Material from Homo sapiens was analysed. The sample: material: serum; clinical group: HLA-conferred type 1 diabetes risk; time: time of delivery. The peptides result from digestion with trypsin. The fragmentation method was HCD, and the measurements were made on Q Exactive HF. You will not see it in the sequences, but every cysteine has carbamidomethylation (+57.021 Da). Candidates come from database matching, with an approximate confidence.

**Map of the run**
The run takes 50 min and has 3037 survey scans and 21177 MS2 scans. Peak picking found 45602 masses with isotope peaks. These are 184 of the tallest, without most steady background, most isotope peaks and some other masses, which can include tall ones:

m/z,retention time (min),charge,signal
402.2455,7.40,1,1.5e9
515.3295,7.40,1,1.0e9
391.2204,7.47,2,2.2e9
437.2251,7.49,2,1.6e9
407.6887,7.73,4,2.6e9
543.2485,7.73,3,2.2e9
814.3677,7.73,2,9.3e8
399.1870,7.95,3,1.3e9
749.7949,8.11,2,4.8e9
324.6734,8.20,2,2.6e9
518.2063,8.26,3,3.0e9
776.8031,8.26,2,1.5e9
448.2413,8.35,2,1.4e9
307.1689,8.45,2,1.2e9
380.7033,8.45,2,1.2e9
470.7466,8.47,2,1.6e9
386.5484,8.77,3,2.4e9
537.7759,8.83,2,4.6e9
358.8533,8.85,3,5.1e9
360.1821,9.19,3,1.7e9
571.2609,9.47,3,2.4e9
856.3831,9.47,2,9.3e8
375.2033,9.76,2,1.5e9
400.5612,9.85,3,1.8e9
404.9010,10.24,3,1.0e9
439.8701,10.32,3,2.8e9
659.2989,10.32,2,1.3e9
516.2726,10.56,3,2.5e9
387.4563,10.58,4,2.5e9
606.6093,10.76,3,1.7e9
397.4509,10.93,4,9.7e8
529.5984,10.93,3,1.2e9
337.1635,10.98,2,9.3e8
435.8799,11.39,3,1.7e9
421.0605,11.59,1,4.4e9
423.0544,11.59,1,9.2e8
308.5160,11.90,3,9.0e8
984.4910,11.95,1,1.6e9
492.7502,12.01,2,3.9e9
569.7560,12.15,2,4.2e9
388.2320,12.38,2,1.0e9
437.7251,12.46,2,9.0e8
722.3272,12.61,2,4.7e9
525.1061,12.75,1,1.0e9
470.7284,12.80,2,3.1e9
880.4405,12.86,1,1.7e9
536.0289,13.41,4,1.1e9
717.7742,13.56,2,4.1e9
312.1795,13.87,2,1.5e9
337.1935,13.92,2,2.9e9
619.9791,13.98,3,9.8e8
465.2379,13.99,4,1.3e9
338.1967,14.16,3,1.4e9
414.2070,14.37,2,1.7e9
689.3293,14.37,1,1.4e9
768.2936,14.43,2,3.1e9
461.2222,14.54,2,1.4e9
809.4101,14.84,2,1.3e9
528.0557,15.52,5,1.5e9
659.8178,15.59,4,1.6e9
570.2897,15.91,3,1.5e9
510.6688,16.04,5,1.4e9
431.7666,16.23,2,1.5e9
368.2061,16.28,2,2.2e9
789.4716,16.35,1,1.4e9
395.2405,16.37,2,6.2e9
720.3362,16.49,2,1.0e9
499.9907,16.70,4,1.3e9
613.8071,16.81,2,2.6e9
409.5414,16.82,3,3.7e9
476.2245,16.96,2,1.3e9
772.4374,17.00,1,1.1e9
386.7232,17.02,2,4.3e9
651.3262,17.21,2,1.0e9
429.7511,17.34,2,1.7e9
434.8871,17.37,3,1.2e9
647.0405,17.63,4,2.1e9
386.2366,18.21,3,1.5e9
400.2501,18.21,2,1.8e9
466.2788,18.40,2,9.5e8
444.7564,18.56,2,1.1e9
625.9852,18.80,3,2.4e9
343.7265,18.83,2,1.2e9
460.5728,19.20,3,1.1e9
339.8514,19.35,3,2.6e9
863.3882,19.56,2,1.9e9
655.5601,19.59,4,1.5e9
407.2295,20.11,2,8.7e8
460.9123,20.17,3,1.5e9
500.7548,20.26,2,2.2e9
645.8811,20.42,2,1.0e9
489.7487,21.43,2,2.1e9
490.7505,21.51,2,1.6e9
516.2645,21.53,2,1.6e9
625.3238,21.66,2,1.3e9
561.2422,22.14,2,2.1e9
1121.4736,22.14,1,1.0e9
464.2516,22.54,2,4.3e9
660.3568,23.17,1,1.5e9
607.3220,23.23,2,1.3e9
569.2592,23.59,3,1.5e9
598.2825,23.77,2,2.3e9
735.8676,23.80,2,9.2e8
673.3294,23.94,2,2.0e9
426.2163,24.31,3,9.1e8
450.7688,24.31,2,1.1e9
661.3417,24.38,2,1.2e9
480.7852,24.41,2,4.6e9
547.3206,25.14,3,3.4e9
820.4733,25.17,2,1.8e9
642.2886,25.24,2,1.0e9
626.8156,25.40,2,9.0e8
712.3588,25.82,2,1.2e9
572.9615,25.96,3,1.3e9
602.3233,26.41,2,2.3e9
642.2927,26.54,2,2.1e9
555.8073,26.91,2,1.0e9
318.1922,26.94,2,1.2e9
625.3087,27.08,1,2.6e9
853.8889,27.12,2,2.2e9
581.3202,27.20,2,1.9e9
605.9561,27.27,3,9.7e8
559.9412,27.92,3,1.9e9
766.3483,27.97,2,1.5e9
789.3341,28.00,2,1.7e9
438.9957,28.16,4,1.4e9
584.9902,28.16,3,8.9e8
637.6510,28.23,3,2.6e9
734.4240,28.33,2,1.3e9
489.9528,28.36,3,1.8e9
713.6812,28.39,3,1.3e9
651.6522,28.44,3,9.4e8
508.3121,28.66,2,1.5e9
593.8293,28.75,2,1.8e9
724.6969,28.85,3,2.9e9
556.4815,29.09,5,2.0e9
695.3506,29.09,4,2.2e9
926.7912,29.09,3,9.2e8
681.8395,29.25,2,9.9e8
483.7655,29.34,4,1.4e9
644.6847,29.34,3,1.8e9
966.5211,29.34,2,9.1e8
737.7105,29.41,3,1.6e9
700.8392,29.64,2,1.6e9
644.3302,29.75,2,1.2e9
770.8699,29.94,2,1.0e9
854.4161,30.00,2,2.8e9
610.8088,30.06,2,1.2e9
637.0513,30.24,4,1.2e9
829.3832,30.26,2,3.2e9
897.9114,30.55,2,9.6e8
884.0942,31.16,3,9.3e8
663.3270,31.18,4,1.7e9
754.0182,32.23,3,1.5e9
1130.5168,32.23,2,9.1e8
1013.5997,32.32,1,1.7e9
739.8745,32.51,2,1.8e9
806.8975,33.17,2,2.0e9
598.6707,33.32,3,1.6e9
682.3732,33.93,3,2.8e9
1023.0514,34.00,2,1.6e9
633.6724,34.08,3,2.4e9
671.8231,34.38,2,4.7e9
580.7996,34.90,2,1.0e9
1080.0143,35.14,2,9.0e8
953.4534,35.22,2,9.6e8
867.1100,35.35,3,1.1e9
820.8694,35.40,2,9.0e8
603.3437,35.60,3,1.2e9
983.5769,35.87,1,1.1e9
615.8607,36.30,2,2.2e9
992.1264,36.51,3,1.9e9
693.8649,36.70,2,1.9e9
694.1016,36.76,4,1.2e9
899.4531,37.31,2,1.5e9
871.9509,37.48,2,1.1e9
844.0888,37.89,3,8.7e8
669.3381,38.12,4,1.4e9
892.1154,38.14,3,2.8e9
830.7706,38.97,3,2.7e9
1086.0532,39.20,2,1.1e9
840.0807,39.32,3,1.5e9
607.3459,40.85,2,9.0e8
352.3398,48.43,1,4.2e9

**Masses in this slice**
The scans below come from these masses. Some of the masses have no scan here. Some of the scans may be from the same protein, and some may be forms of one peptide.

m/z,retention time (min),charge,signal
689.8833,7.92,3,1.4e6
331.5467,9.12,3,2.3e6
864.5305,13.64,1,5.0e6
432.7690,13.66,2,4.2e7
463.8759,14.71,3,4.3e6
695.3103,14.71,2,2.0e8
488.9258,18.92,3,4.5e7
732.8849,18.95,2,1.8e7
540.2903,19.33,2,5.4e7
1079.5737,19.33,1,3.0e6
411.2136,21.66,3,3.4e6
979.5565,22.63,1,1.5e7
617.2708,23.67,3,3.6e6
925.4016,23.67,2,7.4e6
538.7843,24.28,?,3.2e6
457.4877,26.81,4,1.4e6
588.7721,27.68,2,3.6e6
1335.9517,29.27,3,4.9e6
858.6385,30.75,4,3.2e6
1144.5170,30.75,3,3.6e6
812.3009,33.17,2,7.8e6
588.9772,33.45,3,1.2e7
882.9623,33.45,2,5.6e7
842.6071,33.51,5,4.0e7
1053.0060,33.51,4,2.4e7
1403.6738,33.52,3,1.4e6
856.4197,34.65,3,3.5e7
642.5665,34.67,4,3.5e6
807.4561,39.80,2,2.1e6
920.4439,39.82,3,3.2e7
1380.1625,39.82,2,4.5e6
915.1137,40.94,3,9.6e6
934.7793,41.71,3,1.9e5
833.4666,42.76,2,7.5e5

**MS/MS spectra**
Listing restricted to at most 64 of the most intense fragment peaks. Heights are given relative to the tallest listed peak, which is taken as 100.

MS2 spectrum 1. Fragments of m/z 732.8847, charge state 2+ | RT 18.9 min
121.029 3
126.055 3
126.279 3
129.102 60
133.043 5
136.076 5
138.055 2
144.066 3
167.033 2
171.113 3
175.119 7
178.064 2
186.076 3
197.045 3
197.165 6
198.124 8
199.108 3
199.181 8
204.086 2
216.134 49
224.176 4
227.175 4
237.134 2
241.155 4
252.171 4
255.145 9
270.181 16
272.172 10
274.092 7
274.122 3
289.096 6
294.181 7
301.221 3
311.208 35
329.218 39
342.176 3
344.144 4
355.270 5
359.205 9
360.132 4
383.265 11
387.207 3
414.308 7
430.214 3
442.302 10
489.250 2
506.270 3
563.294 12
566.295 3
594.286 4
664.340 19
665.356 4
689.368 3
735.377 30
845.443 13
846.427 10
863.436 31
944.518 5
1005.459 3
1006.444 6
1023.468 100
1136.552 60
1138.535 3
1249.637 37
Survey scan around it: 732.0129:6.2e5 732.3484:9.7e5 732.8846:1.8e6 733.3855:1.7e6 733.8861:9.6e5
Possible peptides: {"SKLICQATGFSPR": "firm, 99%"}
Assignments: 175.119 y1 | 272.172 y2 | 359.205 y3 | 506.270 y4 | 563.294 y5 | 664.340 y6 | 735.377 y7 | 863.436 y8 | 1023.468 y9 | 1136.552 y10 | 1249.637 y11 | 689.368 y12++ | 216.134 b2 | 329.218 b3 | 442.302 b4 | 255.145 y2-NH3 | 342.176 y3-NH3 | 489.250 y4-NH3 | 1005.459 y9-H2O | 1006.444 y9-NH3 | 198.124 b2-H2O | 199.108 b2-NH3 | 311.208 b3-H2O | 301.221 a3 | 414.308 a4 | 199.181 internal LI-CO | 227.175 internal LI | 274.122 internal IC | 289.096 internal CQ | 355.270 internal KLI | 360.132 internal CQA | 387.207 internal LIC | 133.043 imm C(cam)

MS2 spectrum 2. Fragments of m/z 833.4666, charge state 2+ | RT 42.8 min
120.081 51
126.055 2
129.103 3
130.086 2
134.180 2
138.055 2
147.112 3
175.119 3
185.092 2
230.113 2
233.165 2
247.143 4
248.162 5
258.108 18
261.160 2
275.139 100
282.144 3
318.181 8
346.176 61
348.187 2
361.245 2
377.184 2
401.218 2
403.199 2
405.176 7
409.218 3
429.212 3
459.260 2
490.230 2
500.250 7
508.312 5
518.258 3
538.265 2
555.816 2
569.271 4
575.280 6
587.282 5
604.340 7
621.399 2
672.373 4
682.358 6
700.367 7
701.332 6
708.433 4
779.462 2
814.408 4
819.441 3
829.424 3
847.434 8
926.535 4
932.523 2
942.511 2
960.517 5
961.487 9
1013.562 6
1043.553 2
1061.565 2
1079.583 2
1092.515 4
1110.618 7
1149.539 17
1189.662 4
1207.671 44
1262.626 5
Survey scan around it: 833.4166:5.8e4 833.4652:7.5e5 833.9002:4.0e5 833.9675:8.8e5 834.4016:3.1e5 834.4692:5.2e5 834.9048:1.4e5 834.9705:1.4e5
Possible peptides: {"(+27.99)-VFAIPPSFASIFLTK": "good, 85%"}
Assignments: 147.112 y1 | 248.162 y2 | 361.245 y3 | 508.312 y4 | 621.399 y5 | 708.433 y6 | 779.462 y7 | 926.535 y8 | 1013.562 y9 | 1110.618 y10 | 555.816 y10++ | 1207.671 y11 | 604.340 y11++ | 275.139 b2 | 346.176 b3 | 459.260 b4 | 129.103 y1-H2O | 130.086 y1-NH3 | 1189.662 y11-H2O | 247.143 a2 | 318.181 a3 | 185.092 internal PS | 233.165 internal IF-CO | 261.160 internal IF | 282.144 internal PPS | 403.199 internal PSFA | 429.212 internal PPSF | 490.230 internal PSFAS | 500.250 internal PPSFA | 587.282 internal PPSFAS | 120.081 imm F

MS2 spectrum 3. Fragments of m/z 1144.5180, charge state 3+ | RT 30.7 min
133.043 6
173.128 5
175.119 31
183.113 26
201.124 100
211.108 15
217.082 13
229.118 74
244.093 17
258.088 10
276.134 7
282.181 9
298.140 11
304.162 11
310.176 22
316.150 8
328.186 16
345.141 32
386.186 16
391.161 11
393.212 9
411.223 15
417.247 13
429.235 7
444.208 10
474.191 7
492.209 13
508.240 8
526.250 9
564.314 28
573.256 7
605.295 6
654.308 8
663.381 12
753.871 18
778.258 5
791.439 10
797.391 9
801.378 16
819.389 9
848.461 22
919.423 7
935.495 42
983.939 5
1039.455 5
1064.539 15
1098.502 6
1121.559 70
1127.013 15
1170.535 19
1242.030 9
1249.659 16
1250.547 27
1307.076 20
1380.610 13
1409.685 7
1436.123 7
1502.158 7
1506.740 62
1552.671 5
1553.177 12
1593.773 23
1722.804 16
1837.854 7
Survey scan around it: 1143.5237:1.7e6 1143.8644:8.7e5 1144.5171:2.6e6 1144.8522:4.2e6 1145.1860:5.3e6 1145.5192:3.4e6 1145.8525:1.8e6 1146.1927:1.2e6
Possible peptides: {"EVVTDQFLCSGTQEDESPCKGESGGAVFLER": "firm, 99%"}
Assignments: 175.119 y1 | 304.162 y2 | 417.247 y3 | 564.314 y4 | 663.381 y5 | 791.439 y7 | 848.461 y8 | 935.495 y9 | 1064.539 y10 | 1121.559 y11 | 1249.659 y12 | 1409.685 y13 | 1506.740 y14 | 753.871 y14++ | 1593.773 y15 | 797.391 y15++ | 1722.804 y16 | 1837.854 y17 | 919.423 y17++ | 983.939 y18++ | 1098.502 y20++ | 1127.013 y21++ | 1170.535 y22++ | 1250.547 y23++ | 1307.076 y24++ | 1380.610 y25++ | 1502.158 y27++ | 1552.671 y28++ | 229.118 b2 | 328.186 b3 | 429.235 b4 | 819.389 b7 | 1039.455 y19-NH3++ | 1242.030 y23-NH3++ | 1436.123 y26-NH3++ | 211.108 b2-H2O | 310.176 b3-H2O | 411.223 b4-H2O | 526.250 b5-H2O | 654.308 b6-H2O | 801.378 b7-H2O | 201.124 a2 | 217.082 internal TD | 244.093 internal DQ | 276.134 internal QF | 298.140 internal VTD-H2O | 316.150 internal VTD | 345.141 internal TDQ | 386.186 internal PCK | 391.161 internal DQF | 444.208 internal VTDQ | 492.209 internal TDQF | 133.043 imm C(cam) | 1553.177 y28++ M+1

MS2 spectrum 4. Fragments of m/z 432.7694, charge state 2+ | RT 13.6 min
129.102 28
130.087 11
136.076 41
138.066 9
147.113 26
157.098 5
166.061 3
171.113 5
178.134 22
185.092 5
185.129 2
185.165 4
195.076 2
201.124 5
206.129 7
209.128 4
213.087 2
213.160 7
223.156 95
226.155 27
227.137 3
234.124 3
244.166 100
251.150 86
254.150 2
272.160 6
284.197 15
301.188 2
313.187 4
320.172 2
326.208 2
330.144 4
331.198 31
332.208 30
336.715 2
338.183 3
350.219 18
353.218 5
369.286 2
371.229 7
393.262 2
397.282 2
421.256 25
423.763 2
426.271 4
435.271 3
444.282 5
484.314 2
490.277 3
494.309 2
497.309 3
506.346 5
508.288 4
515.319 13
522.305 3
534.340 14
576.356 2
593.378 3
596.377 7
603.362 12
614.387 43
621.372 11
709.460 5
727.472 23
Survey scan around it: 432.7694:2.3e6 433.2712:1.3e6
Possible peptides: {"HLVALSPK": "firm, 99%"}
Assignments: 147.113 y1 | 244.166 y2 | 331.198 y3 | 444.282 y4 | 515.319 y5 | 614.387 y6 | 727.472 y7 | 251.150 b2 | 350.219 b3 | 421.256 b4 | 534.340 b5 | 621.372 b6 | 129.102 y1-H2O | 130.087 y1-NH3 | 226.155 y2-H2O | 227.137 y2-NH3 | 313.187 y3-H2O | 426.271 y4-H2O | 497.309 y5-H2O | 596.377 y6-H2O | 709.460 y7-H2O | 332.208 b3-H2O | 603.362 b6-H2O | 223.156 a2 | 393.262 a4 | 506.346 a5 | 593.378 a6 | 423.763 parent-H2O++ | 157.098 internal SP-CO | 171.113 internal VA | 185.092 internal SP | 185.129 internal AL | 185.165 internal LV-CO | 201.124 internal LS | 213.160 internal LV | 254.150 internal ALS-H2O | 272.160 internal ALS | 284.197 internal LVA | 371.229 internal VALS | 397.282 internal LVAL

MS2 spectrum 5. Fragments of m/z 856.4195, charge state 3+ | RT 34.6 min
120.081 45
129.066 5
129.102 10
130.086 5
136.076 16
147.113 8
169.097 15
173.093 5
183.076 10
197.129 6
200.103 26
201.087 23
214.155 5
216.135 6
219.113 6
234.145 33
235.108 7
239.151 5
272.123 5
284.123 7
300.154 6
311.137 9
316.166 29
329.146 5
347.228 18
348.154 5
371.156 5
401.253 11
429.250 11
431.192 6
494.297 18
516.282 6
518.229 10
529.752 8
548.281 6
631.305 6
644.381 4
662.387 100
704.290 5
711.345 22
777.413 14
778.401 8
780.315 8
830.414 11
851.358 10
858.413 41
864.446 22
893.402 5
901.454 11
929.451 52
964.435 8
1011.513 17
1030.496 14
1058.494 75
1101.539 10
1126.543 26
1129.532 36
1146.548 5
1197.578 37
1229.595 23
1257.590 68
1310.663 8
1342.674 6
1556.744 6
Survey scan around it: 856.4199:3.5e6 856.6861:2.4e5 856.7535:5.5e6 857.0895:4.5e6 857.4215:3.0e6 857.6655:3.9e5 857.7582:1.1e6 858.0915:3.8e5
Possible peptides: {"VREYYFAEAQIADFSDPAFISK": "firm, 99%"}
Assignments: 147.113 y1 | 234.145 y2 | 347.228 y3 | 494.297 y4 | 662.387 y6 | 777.413 y7 | 864.446 y8 | 1011.513 y9 | 1126.543 y10 | 1197.578 y11 | 1310.663 y12 | 548.281 b4 | 711.345 b5 | 858.413 b6 | 929.451 b7 | 1058.494 b8 | 529.752 b8++ | 1129.532 b9 | 1257.590 b10 | 1556.744 b13 | 129.102 y1-H2O | 130.086 y1-NH3 | 216.135 y2-H2O | 644.381 y6-H2O | 239.151 b2-NH3 | 120.081 b2-NH3++ | 830.414 a6 | 901.454 a7 | 1030.496 a8 | 1101.539 a9 | 1229.595 a10 | 169.097 internal PA | 173.093 internal AE-CO | 183.076 internal AE-H2O | 200.103 internal AQ | 201.087 internal AE | 219.113 internal FA | 235.108 internal FS | 272.123 internal AEA | 284.123 internal DPA | 300.154 internal IAD | 311.137 internal YF | 316.166 internal PAF | 329.146 internal EAQ | 348.154 internal FAE | 371.156 internal SDPA | 429.250 internal PAFI | 431.192 internal DPAF | 516.282 internal PAFIS | 136.076 imm Y

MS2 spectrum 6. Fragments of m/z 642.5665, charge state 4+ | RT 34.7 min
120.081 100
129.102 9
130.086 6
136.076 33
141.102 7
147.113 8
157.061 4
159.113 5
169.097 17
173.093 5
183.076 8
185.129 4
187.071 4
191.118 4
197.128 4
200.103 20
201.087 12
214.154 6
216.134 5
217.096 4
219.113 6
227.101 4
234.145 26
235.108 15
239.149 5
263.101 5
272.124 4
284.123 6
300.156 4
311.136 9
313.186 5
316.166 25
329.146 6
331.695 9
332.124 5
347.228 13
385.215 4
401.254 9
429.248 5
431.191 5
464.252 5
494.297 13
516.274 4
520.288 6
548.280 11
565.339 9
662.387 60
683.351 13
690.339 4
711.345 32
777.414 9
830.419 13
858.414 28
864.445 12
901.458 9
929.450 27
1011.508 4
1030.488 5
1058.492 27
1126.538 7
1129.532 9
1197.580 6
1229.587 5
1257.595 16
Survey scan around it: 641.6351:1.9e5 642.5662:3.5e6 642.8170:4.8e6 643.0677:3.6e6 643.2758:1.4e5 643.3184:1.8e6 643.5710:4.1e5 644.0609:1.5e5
The same neutral mass as scan 5, in a different charge state and at about the same time. Shared peaks include scan 5's y3, y4, y6, y7, y8, y9, y10 and y11.
Possible peptides: {"VREYYFAEAQIADFSDPAFISK": "firm, 99%"}
Assignments: 147.113 y1 | 234.145 y2 | 347.228 y3 | 494.297 y4 | 565.339 y5 | 662.387 y6 | 331.695 y6++ | 777.414 y7 | 864.445 y8 | 1011.508 y9 | 1126.538 y10 | 1197.580 y11 | 385.215 b3 | 548.280 b4 | 711.345 b5 | 858.414 b6 | 929.450 b7 | 1058.492 b8 | 1129.532 b9 | 1257.595 b10 | 129.102 y1-H2O | 130.086 y1-NH3 | 216.134 y2-H2O | 239.149 b2-NH3 | 120.081 b2-NH3++ | 520.288 a4 | 683.351 a5 | 830.419 a6 | 901.458 a7 | 1229.587 a10 | 141.102 internal PA-CO | 169.097 internal PA | 173.093 internal AE-CO | 183.076 internal AE-H2O | 185.129 internal IA | 187.071 internal AD | 191.118 internal FA-CO | 200.103 internal AQ | 201.087 internal AE | 217.096 internal FS-H2O | 219.113 internal FA | 235.108 internal FS | 263.101 internal DF | 272.124 internal AEA | 284.123 internal DPA | 300.156 internal IAD | 311.136 internal EAQ-H2O | 313.186 internal AQI | 316.166 internal PAF | 329.146 internal EAQ | 429.248 internal PAFI | 431.191 internal DPAF | 136.076 imm Y

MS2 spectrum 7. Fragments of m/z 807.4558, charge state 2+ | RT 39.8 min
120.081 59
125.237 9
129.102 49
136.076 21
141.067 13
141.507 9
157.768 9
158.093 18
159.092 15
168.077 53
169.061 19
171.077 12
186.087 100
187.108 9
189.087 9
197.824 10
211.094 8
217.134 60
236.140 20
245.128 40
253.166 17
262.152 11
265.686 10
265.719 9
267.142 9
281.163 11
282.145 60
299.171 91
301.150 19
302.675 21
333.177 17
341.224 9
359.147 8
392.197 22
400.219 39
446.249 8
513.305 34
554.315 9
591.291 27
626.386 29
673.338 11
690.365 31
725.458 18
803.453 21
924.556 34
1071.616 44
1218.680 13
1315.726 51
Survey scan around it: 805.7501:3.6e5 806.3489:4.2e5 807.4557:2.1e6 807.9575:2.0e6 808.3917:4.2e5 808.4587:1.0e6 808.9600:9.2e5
Possible peptides: no reliable match

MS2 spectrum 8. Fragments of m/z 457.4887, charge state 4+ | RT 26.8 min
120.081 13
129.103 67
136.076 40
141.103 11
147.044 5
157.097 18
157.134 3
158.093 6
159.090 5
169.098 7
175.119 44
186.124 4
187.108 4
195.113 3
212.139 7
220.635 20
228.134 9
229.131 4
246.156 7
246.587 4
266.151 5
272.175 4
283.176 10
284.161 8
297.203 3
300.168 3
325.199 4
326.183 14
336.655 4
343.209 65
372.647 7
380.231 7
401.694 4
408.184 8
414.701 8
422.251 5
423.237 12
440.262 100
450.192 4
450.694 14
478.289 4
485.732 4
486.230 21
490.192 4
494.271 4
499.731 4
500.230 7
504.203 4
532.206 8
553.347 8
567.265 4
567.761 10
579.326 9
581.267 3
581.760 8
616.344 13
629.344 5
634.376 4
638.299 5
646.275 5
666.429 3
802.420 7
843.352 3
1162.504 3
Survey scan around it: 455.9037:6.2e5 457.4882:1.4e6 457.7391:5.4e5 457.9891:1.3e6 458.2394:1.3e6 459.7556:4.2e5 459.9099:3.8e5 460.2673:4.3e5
Possible peptides: {"GVALHRPDVYLLPPAR plus an iron(III) ion in place of three protons (+52.911 Da), site not determined": "good, 90%"}
Assignments: 175.119 y1 | 246.156 y2 | 343.209 y3 | 440.262 y4 | 220.635 y4++ | 553.347 y5 | 666.429 y6 | 157.097 b2 | 228.134 b3 | 634.376 b6 | 450.192 b8++ | 158.093 y1-NH3 | 229.131 y2-NH3 | 325.199 y3-H2O | 326.183 y3-NH3 | 422.251 y4-H2O | 423.237 y4-NH3 | 129.103 a2 | 141.103 internal PA-CO | 169.098 internal PA | 195.113 internal PP | 266.151 internal PPA | 478.289 internal ALHR | 136.076 imm Y

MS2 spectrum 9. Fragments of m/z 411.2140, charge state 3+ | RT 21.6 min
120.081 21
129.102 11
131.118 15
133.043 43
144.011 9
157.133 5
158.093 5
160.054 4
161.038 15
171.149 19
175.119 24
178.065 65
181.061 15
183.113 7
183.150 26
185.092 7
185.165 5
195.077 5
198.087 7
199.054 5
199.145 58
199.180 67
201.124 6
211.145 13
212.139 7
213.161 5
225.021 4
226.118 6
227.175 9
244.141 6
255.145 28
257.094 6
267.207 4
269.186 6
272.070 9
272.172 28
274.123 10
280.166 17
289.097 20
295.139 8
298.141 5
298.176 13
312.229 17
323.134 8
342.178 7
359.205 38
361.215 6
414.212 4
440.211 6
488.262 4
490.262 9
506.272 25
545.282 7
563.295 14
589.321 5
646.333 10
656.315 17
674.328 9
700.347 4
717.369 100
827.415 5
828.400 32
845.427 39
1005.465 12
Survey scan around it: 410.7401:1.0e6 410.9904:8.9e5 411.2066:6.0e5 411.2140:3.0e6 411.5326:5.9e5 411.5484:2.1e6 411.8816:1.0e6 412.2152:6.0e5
Relative to scan 1, the neutral mass is about 233.13 Da lighter. The peaks in common include scan 1's y1, y2, y3, y4 and y5.
Possible peptides: {"LICQAT(-18.01)GFSPR": "good, 90%"}
Assignments: 175.119 y1 | 272.172 y2 | 359.205 y3 | 506.272 y4 | 563.295 y5 | 646.333 y6 | 717.369 y7 | 845.427 y8 | 1005.465 y9 | 227.175 b2 | 158.093 y1-NH3 | 255.145 y2-NH3 | 342.178 y3-NH3 | 488.262 y4-H2O | 545.282 y5-H2O | 700.347 y7-NH3 | 827.415 y8-H2O | 828.400 y8-NH3 | 414.212 y8-H2O++ | 199.180 a2 | 185.092 internal SP | 274.123 internal IC | 289.097 internal CQ | 120.081 imm F | 133.043 imm C(cam)

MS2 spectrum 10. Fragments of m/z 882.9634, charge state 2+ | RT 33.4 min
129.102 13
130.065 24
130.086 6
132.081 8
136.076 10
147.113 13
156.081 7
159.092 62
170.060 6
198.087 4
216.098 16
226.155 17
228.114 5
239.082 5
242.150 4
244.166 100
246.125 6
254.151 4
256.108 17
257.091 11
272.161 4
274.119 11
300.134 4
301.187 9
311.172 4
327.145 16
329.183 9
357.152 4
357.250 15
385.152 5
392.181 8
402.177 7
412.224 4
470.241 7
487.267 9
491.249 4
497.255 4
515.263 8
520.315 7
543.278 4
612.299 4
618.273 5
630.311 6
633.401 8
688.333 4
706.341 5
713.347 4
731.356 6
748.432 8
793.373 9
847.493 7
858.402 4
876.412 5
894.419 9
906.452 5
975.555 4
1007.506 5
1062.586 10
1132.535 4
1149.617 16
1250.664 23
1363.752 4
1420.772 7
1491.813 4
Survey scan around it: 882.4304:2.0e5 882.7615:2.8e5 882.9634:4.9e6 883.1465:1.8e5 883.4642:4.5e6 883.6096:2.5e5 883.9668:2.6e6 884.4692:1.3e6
Possible peptides: {"WSAGLTSSQVDLYIPK": "firm, 99%"}
Assignments: 147.113 y1 | 244.166 y2 | 357.250 y3 | 520.315 y4 | 633.401 y5 | 748.432 y6 | 847.493 y7 | 975.555 y8 | 1062.586 y9 | 1149.617 y10 | 1250.664 y11 | 1363.752 y12 | 1420.772 y13 | 1491.813 y14 | 274.119 b2 | 402.177 b4 | 515.263 b5 | 1132.535 b11 | 129.102 y1-H2O | 130.086 y1-NH3 | 226.155 y2-H2O | 256.108 b2-H2O | 327.145 b3-H2O | 497.255 b5-H2O | 246.125 a2 | 487.267 a5 | 198.087 internal SQ-H2O | 216.098 internal SQ | 242.150 internal AGL | 254.151 internal GLT-H2O | 272.161 internal GLT | 329.183 internal SAGL | 392.181 internal DLY | 491.249 internal VDLY | 136.076 imm Y | 159.092 imm W

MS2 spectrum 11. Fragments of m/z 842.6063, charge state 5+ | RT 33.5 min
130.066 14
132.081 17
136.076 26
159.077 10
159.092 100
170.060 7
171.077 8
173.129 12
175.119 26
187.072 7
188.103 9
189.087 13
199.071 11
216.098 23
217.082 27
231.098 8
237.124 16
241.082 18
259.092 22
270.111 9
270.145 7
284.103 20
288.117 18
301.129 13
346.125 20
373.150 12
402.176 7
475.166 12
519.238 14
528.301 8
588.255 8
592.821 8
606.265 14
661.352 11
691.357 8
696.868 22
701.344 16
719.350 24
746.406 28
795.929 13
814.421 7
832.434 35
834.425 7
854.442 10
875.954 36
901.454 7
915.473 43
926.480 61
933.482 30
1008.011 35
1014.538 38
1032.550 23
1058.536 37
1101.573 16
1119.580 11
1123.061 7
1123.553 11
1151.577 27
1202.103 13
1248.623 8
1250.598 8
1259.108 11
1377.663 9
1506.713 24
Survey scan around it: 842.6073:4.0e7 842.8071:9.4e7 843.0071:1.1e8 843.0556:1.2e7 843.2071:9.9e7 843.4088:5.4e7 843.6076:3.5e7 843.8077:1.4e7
Possible peptides: {"YFAHSILTVSEEEWNTGETYTCVVAHEALPNRVTER": "firm, 99%"}
Assignments: 175.119 y1 | 528.301 y9++ | 592.821 y10++ | 661.352 y11++ | 696.868 y12++ | 746.406 y13++ | 795.929 y14++ | 875.954 y15++ | 926.480 y16++ | 1008.011 y17++ | 1058.536 y18++ | 1123.061 y19++ | 1151.577 y20++ | 1259.108 y22++ | 519.238 b4 | 606.265 b5 | 719.350 b6 | 832.434 b7 | 933.482 b8 | 1032.550 b9 | 1119.580 b10 | 1248.623 b11 | 1377.663 b12 | 1506.713 b13 | 854.442 y7-NH3 | 1250.598 y22-NH3++ | 588.255 b5-H2O | 701.344 b6-H2O | 814.421 b7-H2O | 915.473 b8-H2O | 1014.538 b9-H2O | 1101.573 b10-H2O | 691.357 a6 | 159.077 internal TG | 187.072 internal GE | 188.103 internal NT-CO | 189.087 internal SE-CO | 199.071 internal SE-H2O | 216.098 internal NT | 217.082 internal SE | 231.098 internal ET | 241.082 internal EE-H2O | 259.092 internal EE | 288.117 internal TGE | 301.129 internal WN | 346.125 internal SEE | 402.176 internal WNT | 475.166 internal SEEE | 136.076 imm Y | 159.092 imm W | 1123.553 y19++ M+1

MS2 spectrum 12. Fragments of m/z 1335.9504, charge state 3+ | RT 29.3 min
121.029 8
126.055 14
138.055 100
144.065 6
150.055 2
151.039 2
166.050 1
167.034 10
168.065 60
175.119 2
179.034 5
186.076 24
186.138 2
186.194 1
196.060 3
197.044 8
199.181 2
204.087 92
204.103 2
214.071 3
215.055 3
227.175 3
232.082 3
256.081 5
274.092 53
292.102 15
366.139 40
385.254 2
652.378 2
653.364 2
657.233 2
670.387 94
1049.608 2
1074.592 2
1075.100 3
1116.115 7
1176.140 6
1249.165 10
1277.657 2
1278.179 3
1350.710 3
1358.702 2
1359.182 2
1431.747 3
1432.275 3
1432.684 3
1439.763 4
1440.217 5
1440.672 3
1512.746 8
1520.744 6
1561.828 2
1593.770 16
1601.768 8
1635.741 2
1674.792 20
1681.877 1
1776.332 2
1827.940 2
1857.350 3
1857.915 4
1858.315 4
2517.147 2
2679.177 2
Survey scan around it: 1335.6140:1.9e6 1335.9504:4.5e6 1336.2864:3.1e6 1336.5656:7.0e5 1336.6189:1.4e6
Possible peptides: {"IIVPLNNREN(+1856.66)ISDPTSPLR selected as M+1": "good, 90%"}
Assignments: 175.119 y1 | 385.254 y3 | 670.387 y6 | 227.175 b2 | 1049.608 b9 | 652.378 y6-H2O | 653.364 y6-NH3 | 199.181 a2 | 138.055 HexNAc fragment oxonium | 144.065 HexNAc fragment oxonium | 168.065 HexNAc-2H2O oxonium | 186.076 HexNAc-H2O oxonium | 204.087 HexNAc oxonium | 274.092 NeuAc-H2O oxonium | 292.102 NeuAc oxonium | 366.139 HexHexNAc oxonium | 657.233 HexHexNAcNeuAc oxonium | 1074.592 Y0++ | 1176.140 Y1++ | 1249.165 Y1+Fuc++ | 1358.702 Y3++ | 1520.744 Y5++ | 1075.100 Y0++ M+1

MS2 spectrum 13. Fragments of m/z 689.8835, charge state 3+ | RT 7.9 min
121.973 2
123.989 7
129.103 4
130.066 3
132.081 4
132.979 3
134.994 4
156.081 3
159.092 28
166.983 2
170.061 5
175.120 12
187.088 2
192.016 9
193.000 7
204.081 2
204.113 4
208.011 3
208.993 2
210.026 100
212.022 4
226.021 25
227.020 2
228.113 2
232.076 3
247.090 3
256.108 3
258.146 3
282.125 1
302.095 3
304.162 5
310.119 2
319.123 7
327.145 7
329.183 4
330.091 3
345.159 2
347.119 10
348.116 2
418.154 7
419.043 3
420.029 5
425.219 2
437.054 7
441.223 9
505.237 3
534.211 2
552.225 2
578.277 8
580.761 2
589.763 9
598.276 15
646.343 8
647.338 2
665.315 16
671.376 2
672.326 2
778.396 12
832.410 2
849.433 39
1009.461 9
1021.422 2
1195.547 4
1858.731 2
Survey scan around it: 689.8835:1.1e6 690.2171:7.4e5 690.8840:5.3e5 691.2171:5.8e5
Possible peptides: no reliable match

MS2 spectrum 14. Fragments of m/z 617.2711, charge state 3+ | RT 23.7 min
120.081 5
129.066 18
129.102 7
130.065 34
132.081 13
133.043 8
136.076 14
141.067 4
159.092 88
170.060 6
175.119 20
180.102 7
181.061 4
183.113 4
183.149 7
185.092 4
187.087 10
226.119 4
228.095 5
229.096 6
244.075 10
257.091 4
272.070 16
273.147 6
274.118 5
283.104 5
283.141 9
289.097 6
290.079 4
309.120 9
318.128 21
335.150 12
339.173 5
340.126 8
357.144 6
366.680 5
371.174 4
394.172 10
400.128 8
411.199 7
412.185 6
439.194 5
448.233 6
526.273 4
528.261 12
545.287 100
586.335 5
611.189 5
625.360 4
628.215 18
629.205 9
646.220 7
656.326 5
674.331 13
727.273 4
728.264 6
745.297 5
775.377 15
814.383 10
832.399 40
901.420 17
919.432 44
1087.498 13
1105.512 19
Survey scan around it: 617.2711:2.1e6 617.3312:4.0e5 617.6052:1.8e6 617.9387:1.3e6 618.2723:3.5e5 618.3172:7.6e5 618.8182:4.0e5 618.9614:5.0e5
Possible peptides: {"ECQGNGVWSGTEPICR": "firm, 99%"}
Assignments: 175.119 y1 | 335.150 y2 | 448.233 y3 | 545.287 y4 | 273.147 y4++ | 674.331 y5 | 775.377 y6 | 832.399 y7 | 919.432 y8 | 1105.512 y9 | 290.079 b2 | 646.220 b6 | 745.297 b7 | 528.261 y4-NH3 | 814.383 y7-H2O | 901.420 y8-H2O | 1087.498 y9-H2O | 272.070 b2-H2O | 400.128 b3-H2O | 628.215 b6-H2O | 629.205 b6-NH3 | 728.264 b7-NH3 | 229.096 internal GNG | 274.118 internal WS | 289.097 internal CQ | 371.174 internal PIC | 133.043 imm C(cam) | 159.092 imm W

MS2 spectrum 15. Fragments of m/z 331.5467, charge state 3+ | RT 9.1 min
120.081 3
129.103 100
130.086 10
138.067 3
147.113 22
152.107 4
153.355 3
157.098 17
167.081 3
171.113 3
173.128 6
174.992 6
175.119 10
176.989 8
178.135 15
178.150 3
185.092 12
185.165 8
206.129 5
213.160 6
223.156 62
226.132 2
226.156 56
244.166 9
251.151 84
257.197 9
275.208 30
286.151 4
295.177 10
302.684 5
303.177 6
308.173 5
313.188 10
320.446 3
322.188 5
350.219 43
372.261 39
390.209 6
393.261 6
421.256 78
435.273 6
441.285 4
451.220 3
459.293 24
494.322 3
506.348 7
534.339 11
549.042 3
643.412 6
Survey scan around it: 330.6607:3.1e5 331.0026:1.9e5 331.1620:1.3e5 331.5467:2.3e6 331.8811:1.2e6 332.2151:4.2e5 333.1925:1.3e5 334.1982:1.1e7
Compared with scan 4, this peptide measures about 128.09 Da heavier. Recurring here: scan 4's b2, b3, b4, b5 and y1. Shifted by that mass: scan 4's y2 to 372.261 (y3 here), y3 to 459.293 (y4 here), y5 to 643.412 (y6 here).
Possible peptides: {"HLVALSPKK": "firm, 99%"}
Assignments: 147.113 y1 | 275.208 y2 | 372.261 y3 | 459.293 y4 | 643.412 y6 | 251.151 b2 | 350.219 b3 | 421.256 b4 | 534.339 b5 | 129.103 y1-H2O | 130.086 y1-NH3 | 257.197 y2-H2O | 441.285 y4-H2O | 223.156 a2 | 393.261 a4 | 506.348 a5 | 157.098 internal SP-CO | 167.081 internal SP-H2O | 171.113 internal VA | 185.092 internal SP | 185.165 internal LV-CO | 213.160 internal LV | 226.156 internal PK | 295.177 internal SPK-H2O | 313.188 internal SPK

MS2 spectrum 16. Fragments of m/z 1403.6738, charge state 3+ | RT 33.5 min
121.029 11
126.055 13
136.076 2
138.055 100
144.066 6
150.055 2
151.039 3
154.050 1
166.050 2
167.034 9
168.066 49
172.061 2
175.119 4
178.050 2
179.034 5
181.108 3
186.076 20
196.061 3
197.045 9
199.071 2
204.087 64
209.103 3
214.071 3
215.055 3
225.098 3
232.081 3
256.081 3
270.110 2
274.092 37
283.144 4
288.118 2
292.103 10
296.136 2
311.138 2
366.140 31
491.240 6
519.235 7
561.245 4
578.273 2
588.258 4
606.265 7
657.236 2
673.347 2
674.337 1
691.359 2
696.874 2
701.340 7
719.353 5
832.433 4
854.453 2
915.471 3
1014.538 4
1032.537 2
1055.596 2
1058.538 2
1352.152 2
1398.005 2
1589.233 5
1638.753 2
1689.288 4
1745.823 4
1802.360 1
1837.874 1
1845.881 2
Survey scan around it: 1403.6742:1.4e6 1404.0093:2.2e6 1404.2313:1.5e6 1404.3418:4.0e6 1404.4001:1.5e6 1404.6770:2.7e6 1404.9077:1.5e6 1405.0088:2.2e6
Same neutral mass as scan 11, at another charge and at about the same time. The peaks in common include scan 11's b4, b5, b6, b7, b9, y1, y12++ and y18++.
Possible peptides: {"YFAHSILTVSEEEWNTGETYTCVVAHEALPNRVTER": "good, 90%"}
Assignments: 175.119 y1 | 1055.596 y9 | 696.874 y12++ | 1058.538 y18++ | 1352.152 y23++ | 1589.233 y27++ | 1638.753 y28++ | 1689.288 y29++ | 1745.823 y30++ | 1802.360 y31++ | 1845.881 y32++ | 311.138 b2 | 519.235 b4 | 606.265 b5 | 719.353 b6 | 832.433 b7 | 1032.537 b9 | 854.453 y7-NH3 | 588.258 b5-H2O | 701.340 b6-H2O | 915.471 b8-H2O | 1014.538 b9-H2O | 283.144 a2 | 491.240 a4 | 578.273 a5 | 691.359 a6 | 1398.005 parent-NH3+++ | 136.076 imm Y

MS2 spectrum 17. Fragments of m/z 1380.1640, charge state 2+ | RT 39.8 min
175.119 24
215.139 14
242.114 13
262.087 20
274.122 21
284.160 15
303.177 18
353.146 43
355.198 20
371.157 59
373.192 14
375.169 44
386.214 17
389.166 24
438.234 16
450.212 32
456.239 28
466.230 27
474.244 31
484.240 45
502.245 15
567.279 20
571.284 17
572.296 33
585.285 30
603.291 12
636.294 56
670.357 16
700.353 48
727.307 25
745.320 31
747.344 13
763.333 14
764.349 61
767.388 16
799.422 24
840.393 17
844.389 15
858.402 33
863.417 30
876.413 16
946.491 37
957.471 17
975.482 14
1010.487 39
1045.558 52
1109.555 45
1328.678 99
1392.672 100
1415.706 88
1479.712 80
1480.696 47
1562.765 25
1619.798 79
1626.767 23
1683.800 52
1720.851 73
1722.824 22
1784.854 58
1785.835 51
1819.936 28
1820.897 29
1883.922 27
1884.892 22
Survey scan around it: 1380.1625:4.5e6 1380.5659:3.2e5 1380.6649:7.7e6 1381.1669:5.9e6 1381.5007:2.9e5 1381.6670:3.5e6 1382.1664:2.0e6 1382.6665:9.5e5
Possible peptides: {"ESATITCLVTGFSPADVFVQWM(+15.99)QR": "firm, 99%"}
Assignments: 175.119 y1 | 303.177 y2 | 450.212 y3 | 636.294 y4 | 764.349 y5 | 863.417 y6 | 1010.487 y7 | 1109.555 y8 | 1392.672 y11 | 1479.712 y12 | 1626.767 y13 | 1683.800 y14 | 1784.854 y15 | 1883.922 y16 | 389.166 b4 | 502.245 b5 | 603.291 b6 | 763.333 b7 | 876.413 b8 | 975.482 b9 | 386.214 y3-CH4SO | 572.296 y4-CH4SO | 700.353 y5-CH4SO | 799.422 y6-CH4SO | 946.491 y7-CH4SO | 1045.558 y8-CH4SO | 1328.678 y11-CH4SO | 1415.706 y12-CH4SO | 1562.765 y13-CH4SO | 1619.798 y14-CH4SO | 1720.851 y15-CH4SO | 371.157 b4-H2O | 484.240 b5-H2O | 585.285 b6-H2O | 745.320 b7-H2O | 858.402 b8-H2O | 957.471 b9-H2O | 215.139 internal TI | 262.087 internal TC | 274.122 internal CL | 373.192 internal CLV | 375.169 internal ITC

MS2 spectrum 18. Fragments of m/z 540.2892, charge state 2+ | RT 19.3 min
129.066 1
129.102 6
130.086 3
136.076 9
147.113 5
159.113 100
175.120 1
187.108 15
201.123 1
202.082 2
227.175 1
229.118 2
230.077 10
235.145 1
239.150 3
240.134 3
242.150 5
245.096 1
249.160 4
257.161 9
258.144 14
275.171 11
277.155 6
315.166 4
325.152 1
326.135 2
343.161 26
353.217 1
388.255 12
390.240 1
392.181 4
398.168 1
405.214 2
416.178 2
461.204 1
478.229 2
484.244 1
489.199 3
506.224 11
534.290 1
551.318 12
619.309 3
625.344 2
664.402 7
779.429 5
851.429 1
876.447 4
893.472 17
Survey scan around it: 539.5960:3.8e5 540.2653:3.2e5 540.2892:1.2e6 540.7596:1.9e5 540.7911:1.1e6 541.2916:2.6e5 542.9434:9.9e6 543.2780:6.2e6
Possible peptides: {"SVNDLYIQK": "firm, 99%"}
Assignments: 147.113 y1 | 275.171 y2 | 388.255 y3 | 551.318 y4 | 664.402 y5 | 779.429 y6 | 893.472 y7 | 187.108 b2 | 416.178 b4 | 129.102 y1-H2O | 130.086 y1-NH3 | 257.161 y2-H2O | 258.144 y2-NH3 | 534.290 y4-NH3 | 876.447 y7-NH3 | 398.168 b4-H2O | 159.113 a2 | 201.123 internal DL-CO | 202.082 internal ND-CO | 229.118 internal DL | 230.077 internal ND | 242.150 internal IQ | 249.160 internal LY-CO | 277.155 internal LY | 343.161 internal NDL | 390.240 internal LYI | 392.181 internal DLY | 405.214 internal YIQ | 506.224 internal NDLY | 136.076 imm Y

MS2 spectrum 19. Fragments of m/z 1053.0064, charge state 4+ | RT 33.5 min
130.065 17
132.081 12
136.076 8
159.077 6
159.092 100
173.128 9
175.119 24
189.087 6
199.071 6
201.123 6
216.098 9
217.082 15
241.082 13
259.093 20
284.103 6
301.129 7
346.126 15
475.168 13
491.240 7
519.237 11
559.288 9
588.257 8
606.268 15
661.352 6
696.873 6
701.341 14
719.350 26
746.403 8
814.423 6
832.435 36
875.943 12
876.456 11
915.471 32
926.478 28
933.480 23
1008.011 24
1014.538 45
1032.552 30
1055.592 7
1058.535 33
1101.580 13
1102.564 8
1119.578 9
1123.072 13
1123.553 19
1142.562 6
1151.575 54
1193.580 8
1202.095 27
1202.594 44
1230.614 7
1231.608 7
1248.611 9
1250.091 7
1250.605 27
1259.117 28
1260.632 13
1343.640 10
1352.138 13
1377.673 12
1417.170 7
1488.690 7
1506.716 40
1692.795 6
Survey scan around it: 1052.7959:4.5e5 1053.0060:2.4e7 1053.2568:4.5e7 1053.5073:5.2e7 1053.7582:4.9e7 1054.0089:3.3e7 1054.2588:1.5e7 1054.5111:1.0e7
Same neutral mass as scan 11, at another charge and at about the same time. Recurring here: that scan's y13++, y15++, y16++, y17++, y18++, y19++, y20++ and y22++.
Possible peptides: {"YFAHSILTVSEEEWNTGETYTCVVAHEALPNRVTER": "firm, 99%"}
Assignments: 175.119 y1 | 1055.592 y9 | 661.352 y11++ | 696.873 y12++ | 746.403 y13++ | 875.943 y15++ | 926.478 y16++ | 1008.011 y17++ | 1058.535 y18++ | 1123.072 y19++ | 1151.575 y20++ | 1202.095 y21++ | 1259.117 y22++ | 1352.138 y23++ | 519.237 b4 | 606.268 b5 | 719.350 b6 | 832.435 b7 | 933.480 b8 | 1032.552 b9 | 1119.578 b10 | 1248.611 b11 | 1377.673 b12 | 1506.716 b13 | 1692.795 b14 | 1142.562 y20-H2O++ | 1193.580 y21-NH3++ | 1250.091 y22-H2O++ | 1250.605 y22-NH3++ | 1343.640 y23-NH3++ | 588.257 b5-H2O | 701.341 b6-H2O | 814.423 b7-H2O | 915.471 b8-H2O | 1014.538 b9-H2O | 1101.580 b10-H2O | 1230.614 b11-H2O | 1488.690 b13-H2O | 491.240 a4 | 159.077 internal TG | 173.128 internal SI-CO | 189.087 internal SE-CO | 199.071 internal SE-H2O | 201.123 internal SI | 216.098 internal NT | 217.082 internal SE | 241.082 internal EE-H2O | 259.093 internal EE | 301.129 internal WN | 346.126 internal SEE | 475.168 internal SEEE | 136.076 imm Y | 159.092 imm W | 1202.594 y21++ M+1 | 1231.608 b11-H2O M+1

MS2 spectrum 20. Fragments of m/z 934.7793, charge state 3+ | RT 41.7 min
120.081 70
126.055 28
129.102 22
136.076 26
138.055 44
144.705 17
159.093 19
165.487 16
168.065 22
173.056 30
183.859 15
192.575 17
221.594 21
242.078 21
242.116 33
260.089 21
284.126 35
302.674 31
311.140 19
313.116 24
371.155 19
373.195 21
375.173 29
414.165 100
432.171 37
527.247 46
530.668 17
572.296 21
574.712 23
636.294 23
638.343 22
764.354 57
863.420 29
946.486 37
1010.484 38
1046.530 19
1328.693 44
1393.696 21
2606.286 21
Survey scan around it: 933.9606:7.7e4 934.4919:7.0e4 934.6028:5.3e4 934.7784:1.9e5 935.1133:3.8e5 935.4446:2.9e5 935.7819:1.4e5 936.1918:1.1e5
Possible peptides: {"(+43.01)-ESATITCLVTGFSPADVFVQWM(+15.99)QR": "speculative, 35%", "(+43.01)-ESATITCLVTGFSPADVFVQW(+15.99)MQR": "speculative, 5%"}
Assignments, assuming the first: 636.294 y4 | 764.354 y5 | 863.420 y6 | 1010.484 y7 | 173.056 b1 | 260.089 b2 | 432.171 b4 | 572.296 y4-CH4SO | 946.486 y7-CH4SO | 242.078 b2-H2O | 313.116 b3-H2O | 414.165 b4-H2O | 527.247 b5-H2O | 284.126 internal PAD | 371.155 internal SPAD | 375.173 internal ITC | 120.081 imm F | 159.093 imm W

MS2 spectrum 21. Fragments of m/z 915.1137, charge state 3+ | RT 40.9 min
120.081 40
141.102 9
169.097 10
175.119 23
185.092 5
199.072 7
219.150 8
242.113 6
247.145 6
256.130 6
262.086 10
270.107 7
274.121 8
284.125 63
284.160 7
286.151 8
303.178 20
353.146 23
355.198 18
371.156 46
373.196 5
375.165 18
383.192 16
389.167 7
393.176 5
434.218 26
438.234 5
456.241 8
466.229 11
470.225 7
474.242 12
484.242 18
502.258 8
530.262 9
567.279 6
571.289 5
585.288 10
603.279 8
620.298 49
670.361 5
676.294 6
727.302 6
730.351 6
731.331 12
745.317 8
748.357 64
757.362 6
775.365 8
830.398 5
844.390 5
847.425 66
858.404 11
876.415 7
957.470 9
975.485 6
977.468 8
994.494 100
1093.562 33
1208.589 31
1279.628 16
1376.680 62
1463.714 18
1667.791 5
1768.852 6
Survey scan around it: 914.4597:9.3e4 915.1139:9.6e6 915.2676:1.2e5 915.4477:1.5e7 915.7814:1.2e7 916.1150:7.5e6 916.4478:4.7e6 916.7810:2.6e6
Relative to scan 17, this peptide measures about 15.99 Da lighter. Recurring here: that scan's b4, b8, b9, y1 and y2. Moved by the same mass: that scan's y3 to 434.218, y4 to 620.298, y5 to 748.357, y6 to 847.425, y7 to 994.494.
Possible peptides: {"ESATITCLVTGFSPADVFVQWMQR": "firm, 99%"}
Assignments: 175.119 y1 | 303.178 y2 | 434.218 y3 | 620.298 y4 | 748.357 y5 | 847.425 y6 | 994.494 y7 | 1093.562 y8 | 1208.589 y9 | 1279.628 y10 | 1376.680 y11 | 1463.714 y12 | 1667.791 y14 | 1768.852 y15 | 389.167 b4 | 876.415 b8 | 975.485 b9 | 286.151 y2-NH3 | 731.331 y5-NH3 | 830.398 y6-NH3 | 977.468 y7-NH3 | 199.072 b2-H2O | 270.107 b3-H2O | 371.156 b4-H2O | 484.242 b5-H2O | 585.288 b6-H2O | 745.317 b7-H2O | 858.404 b8-H2O | 957.470 b9-H2O | 141.102 internal PA-CO | 169.097 internal PA | 185.092 internal SP | 219.150 internal VF-CO | 247.145 internal VF | 256.130 internal SPA | 262.086 internal TC | 274.121 internal CL | 284.125 internal PAD | 383.192 internal PADV | 393.176 internal TGFS | 474.242 internal TCLV | 530.262 internal PADVF | 120.081 imm F

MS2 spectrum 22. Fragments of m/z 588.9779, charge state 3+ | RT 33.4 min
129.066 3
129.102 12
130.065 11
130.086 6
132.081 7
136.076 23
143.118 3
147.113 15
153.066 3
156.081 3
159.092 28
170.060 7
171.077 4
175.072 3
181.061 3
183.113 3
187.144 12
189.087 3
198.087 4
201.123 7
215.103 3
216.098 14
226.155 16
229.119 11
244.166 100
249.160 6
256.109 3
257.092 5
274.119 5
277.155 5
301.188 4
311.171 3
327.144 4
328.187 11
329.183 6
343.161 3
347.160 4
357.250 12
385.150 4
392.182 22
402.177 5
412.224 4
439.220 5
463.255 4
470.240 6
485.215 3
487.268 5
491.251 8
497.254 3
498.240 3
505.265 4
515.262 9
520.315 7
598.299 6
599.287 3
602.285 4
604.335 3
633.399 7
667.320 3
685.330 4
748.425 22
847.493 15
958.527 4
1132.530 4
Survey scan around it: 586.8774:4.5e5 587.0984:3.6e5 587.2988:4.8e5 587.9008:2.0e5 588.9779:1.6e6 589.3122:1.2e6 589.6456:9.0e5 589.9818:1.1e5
Same neutral mass as scan 10, in a different charge state and at about the same time. Shared peaks include scan 10's b11, y1, y2, y3, y4, y5, y6 and y7.
Possible peptides: {"WSAGLTSSQVDLYIPK": "firm, 99%"}
Assignments: 147.113 y1 | 244.166 y2 | 357.250 y3 | 520.315 y4 | 633.399 y5 | 748.425 y6 | 847.493 y7 | 274.119 b2 | 402.177 b4 | 515.262 b5 | 1132.530 b11 | 129.102 y1-H2O | 130.086 y1-NH3 | 226.155 y2-H2O | 958.527 y8-NH3 | 256.109 b2-H2O | 327.144 b3-H2O | 497.254 b5-H2O | 598.299 b6-H2O | 685.330 b7-H2O | 487.268 a5 | 129.066 internal AG | 171.077 internal TS-H2O | 175.072 internal SS | 189.087 internal TS | 198.087 internal SQ-H2O | 201.123 internal DL-CO | 215.103 internal VD | 216.098 internal SQ | 229.119 internal DL | 249.160 internal LY-CO | 277.155 internal LY | 328.187 internal VDL | 329.183 internal SAGL | 343.161 internal QVD | 392.182 internal DLY | 491.251 internal VDLY | 505.265 internal DLYI | 136.076 imm Y | 159.092 imm W

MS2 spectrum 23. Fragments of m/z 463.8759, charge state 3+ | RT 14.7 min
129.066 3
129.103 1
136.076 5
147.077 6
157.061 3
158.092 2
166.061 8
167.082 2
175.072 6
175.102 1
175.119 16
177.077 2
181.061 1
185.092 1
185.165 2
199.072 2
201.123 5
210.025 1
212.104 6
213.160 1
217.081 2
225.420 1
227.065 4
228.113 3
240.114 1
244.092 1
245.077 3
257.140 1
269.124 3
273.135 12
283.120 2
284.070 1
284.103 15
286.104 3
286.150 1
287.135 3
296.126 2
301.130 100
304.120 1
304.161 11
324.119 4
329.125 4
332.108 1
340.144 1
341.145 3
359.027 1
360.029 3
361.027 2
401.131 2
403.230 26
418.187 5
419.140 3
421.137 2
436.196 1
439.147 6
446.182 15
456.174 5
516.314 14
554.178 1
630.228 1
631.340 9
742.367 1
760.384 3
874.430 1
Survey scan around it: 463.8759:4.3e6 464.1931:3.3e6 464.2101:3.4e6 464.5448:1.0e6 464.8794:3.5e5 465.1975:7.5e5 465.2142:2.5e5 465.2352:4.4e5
Possible peptides: {"SSEDPNEDIVER": "firm, 99%"}
Assignments: 175.119 y1 | 304.161 y2 | 403.230 y3 | 516.314 y4 | 631.340 y5 | 760.384 y6 | 874.430 y7 | 175.072 b2 | 419.140 b4 | 158.092 y1-NH3 | 286.150 y2-H2O | 287.135 y2-NH3 | 742.367 y6-H2O | 157.061 b2-H2O | 286.104 b3-H2O | 401.131 b4-H2O | 147.077 a2 | 332.108 internal SED | 341.145 internal PNE | 456.174 internal EDPN

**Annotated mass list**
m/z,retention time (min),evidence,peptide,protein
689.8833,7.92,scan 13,no label,-
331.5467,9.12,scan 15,HLVALSPKK,SERPINA6
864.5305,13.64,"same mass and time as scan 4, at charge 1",HLVALSPK,SERPINA6
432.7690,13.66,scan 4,HLVALSPK,SERPINA6
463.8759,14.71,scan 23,SSEDPNEDIVER,JCHAIN
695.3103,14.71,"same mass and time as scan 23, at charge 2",SSEDPNEDIVER,JCHAIN
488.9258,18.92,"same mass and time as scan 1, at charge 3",SKLICQATGFSPR,IGHM (or a close relative)
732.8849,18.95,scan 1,SKLICQATGFSPR,IGHM (or a close relative)
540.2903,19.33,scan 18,SVNDLYIQK,SERPIND1
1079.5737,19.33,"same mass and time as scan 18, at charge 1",SVNDLYIQK,SERPIND1
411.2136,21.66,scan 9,LICQAT(-18.01)GFSPR,IGHM (or a close relative)
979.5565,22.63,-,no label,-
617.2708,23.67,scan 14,ECQGNGVWSGTEPICR,C2
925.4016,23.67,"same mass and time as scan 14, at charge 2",ECQGNGVWSGTEPICR,C2
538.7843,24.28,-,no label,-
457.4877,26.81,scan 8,GVALHRPDVYLLPPAR with an iron(III) ion in place of three protons (+52.911 Da); the site is not settled,IGHM (or a close relative)
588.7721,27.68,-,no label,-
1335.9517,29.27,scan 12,IIVPLNNREN(+1856.66)ISDPTSPLR selected as M+1,JCHAIN
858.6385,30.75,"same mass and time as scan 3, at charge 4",EVVTDQFLCSGTQEDESPCKGESGGAVFLER,C2
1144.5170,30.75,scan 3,EVVTDQFLCSGTQEDESPCKGESGGAVFLER,C2
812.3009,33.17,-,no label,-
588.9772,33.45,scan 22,WSAGLTSSQVDLYIPK,SERPINA6
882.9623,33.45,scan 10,WSAGLTSSQVDLYIPK,SERPINA6
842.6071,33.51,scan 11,YFAHSILTVSEEEWNTGETYTCVVAHEALPNRVTER,IGHM
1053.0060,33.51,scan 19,YFAHSILTVSEEEWNTGETYTCVVAHEALPNRVTER,IGHM
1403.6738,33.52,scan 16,YFAHSILTVSEEEWNTGETYTCVVAHEALPNRVTER,IGHM
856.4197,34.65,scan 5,VREYYFAEAQIADFSDPAFISK,SERPIND1
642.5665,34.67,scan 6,VREYYFAEAQIADFSDPAFISK,SERPIND1
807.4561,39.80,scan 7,no label,-
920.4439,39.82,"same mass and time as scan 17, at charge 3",ESATITCLVTGFSPADVFVQWM(+15.99)QR,IGHM (or a close relative)
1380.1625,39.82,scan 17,ESATITCLVTGFSPADVFVQWM(+15.99)QR,IGHM (or a close relative)
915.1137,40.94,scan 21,ESATITCLVTGFSPADVFVQWMQR,IGHM (or a close relative)
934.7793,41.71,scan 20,(+43.01)-ESATITCLVTGFSPADVFVQWM(+15.99)QR (only a guess),"IGHM (or a close relative), if the peptide is right"
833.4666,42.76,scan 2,(+27.99)-VFAIPPSFASIFLTK,IGHM (or a close relative)

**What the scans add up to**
- Scans 1, 2, 8, 9, 11, 16, 17, 19 and 21: 6 peptides of Immunoglobulin heavy constant mu (IGHM, P01871). These scans cover residues 130-142, 224-238, 323-338, 345-368 and 392-427 of its 474 residues. 5 of the peptides could also come from a close relative. Scan 20 may belong here too.
- Scans 3 and 14: 2 peptides of Complement C2 (C2, P06681). These scans cover residues 190-205 and 657-687 of its 752 residues.
- Scans 4, 10, 15 and 22: 3 peptides of Corticosteroid-binding globulin (SERPINA6, P08185). These scans cover residues 53-61 and 288-303 of its 405 residues.
- Scans 5, 6 and 18: 2 peptides of Heparin cofactor 2 (SERPIND1, P05546). These scans cover residues 220-228 and 240-261 of its 499 residues.
- Scans 12 and 23: 2 peptides of Immunoglobulin J chain (JCHAIN, P01591). These scans cover residues 47-58 and 62-80 of its 159 residues.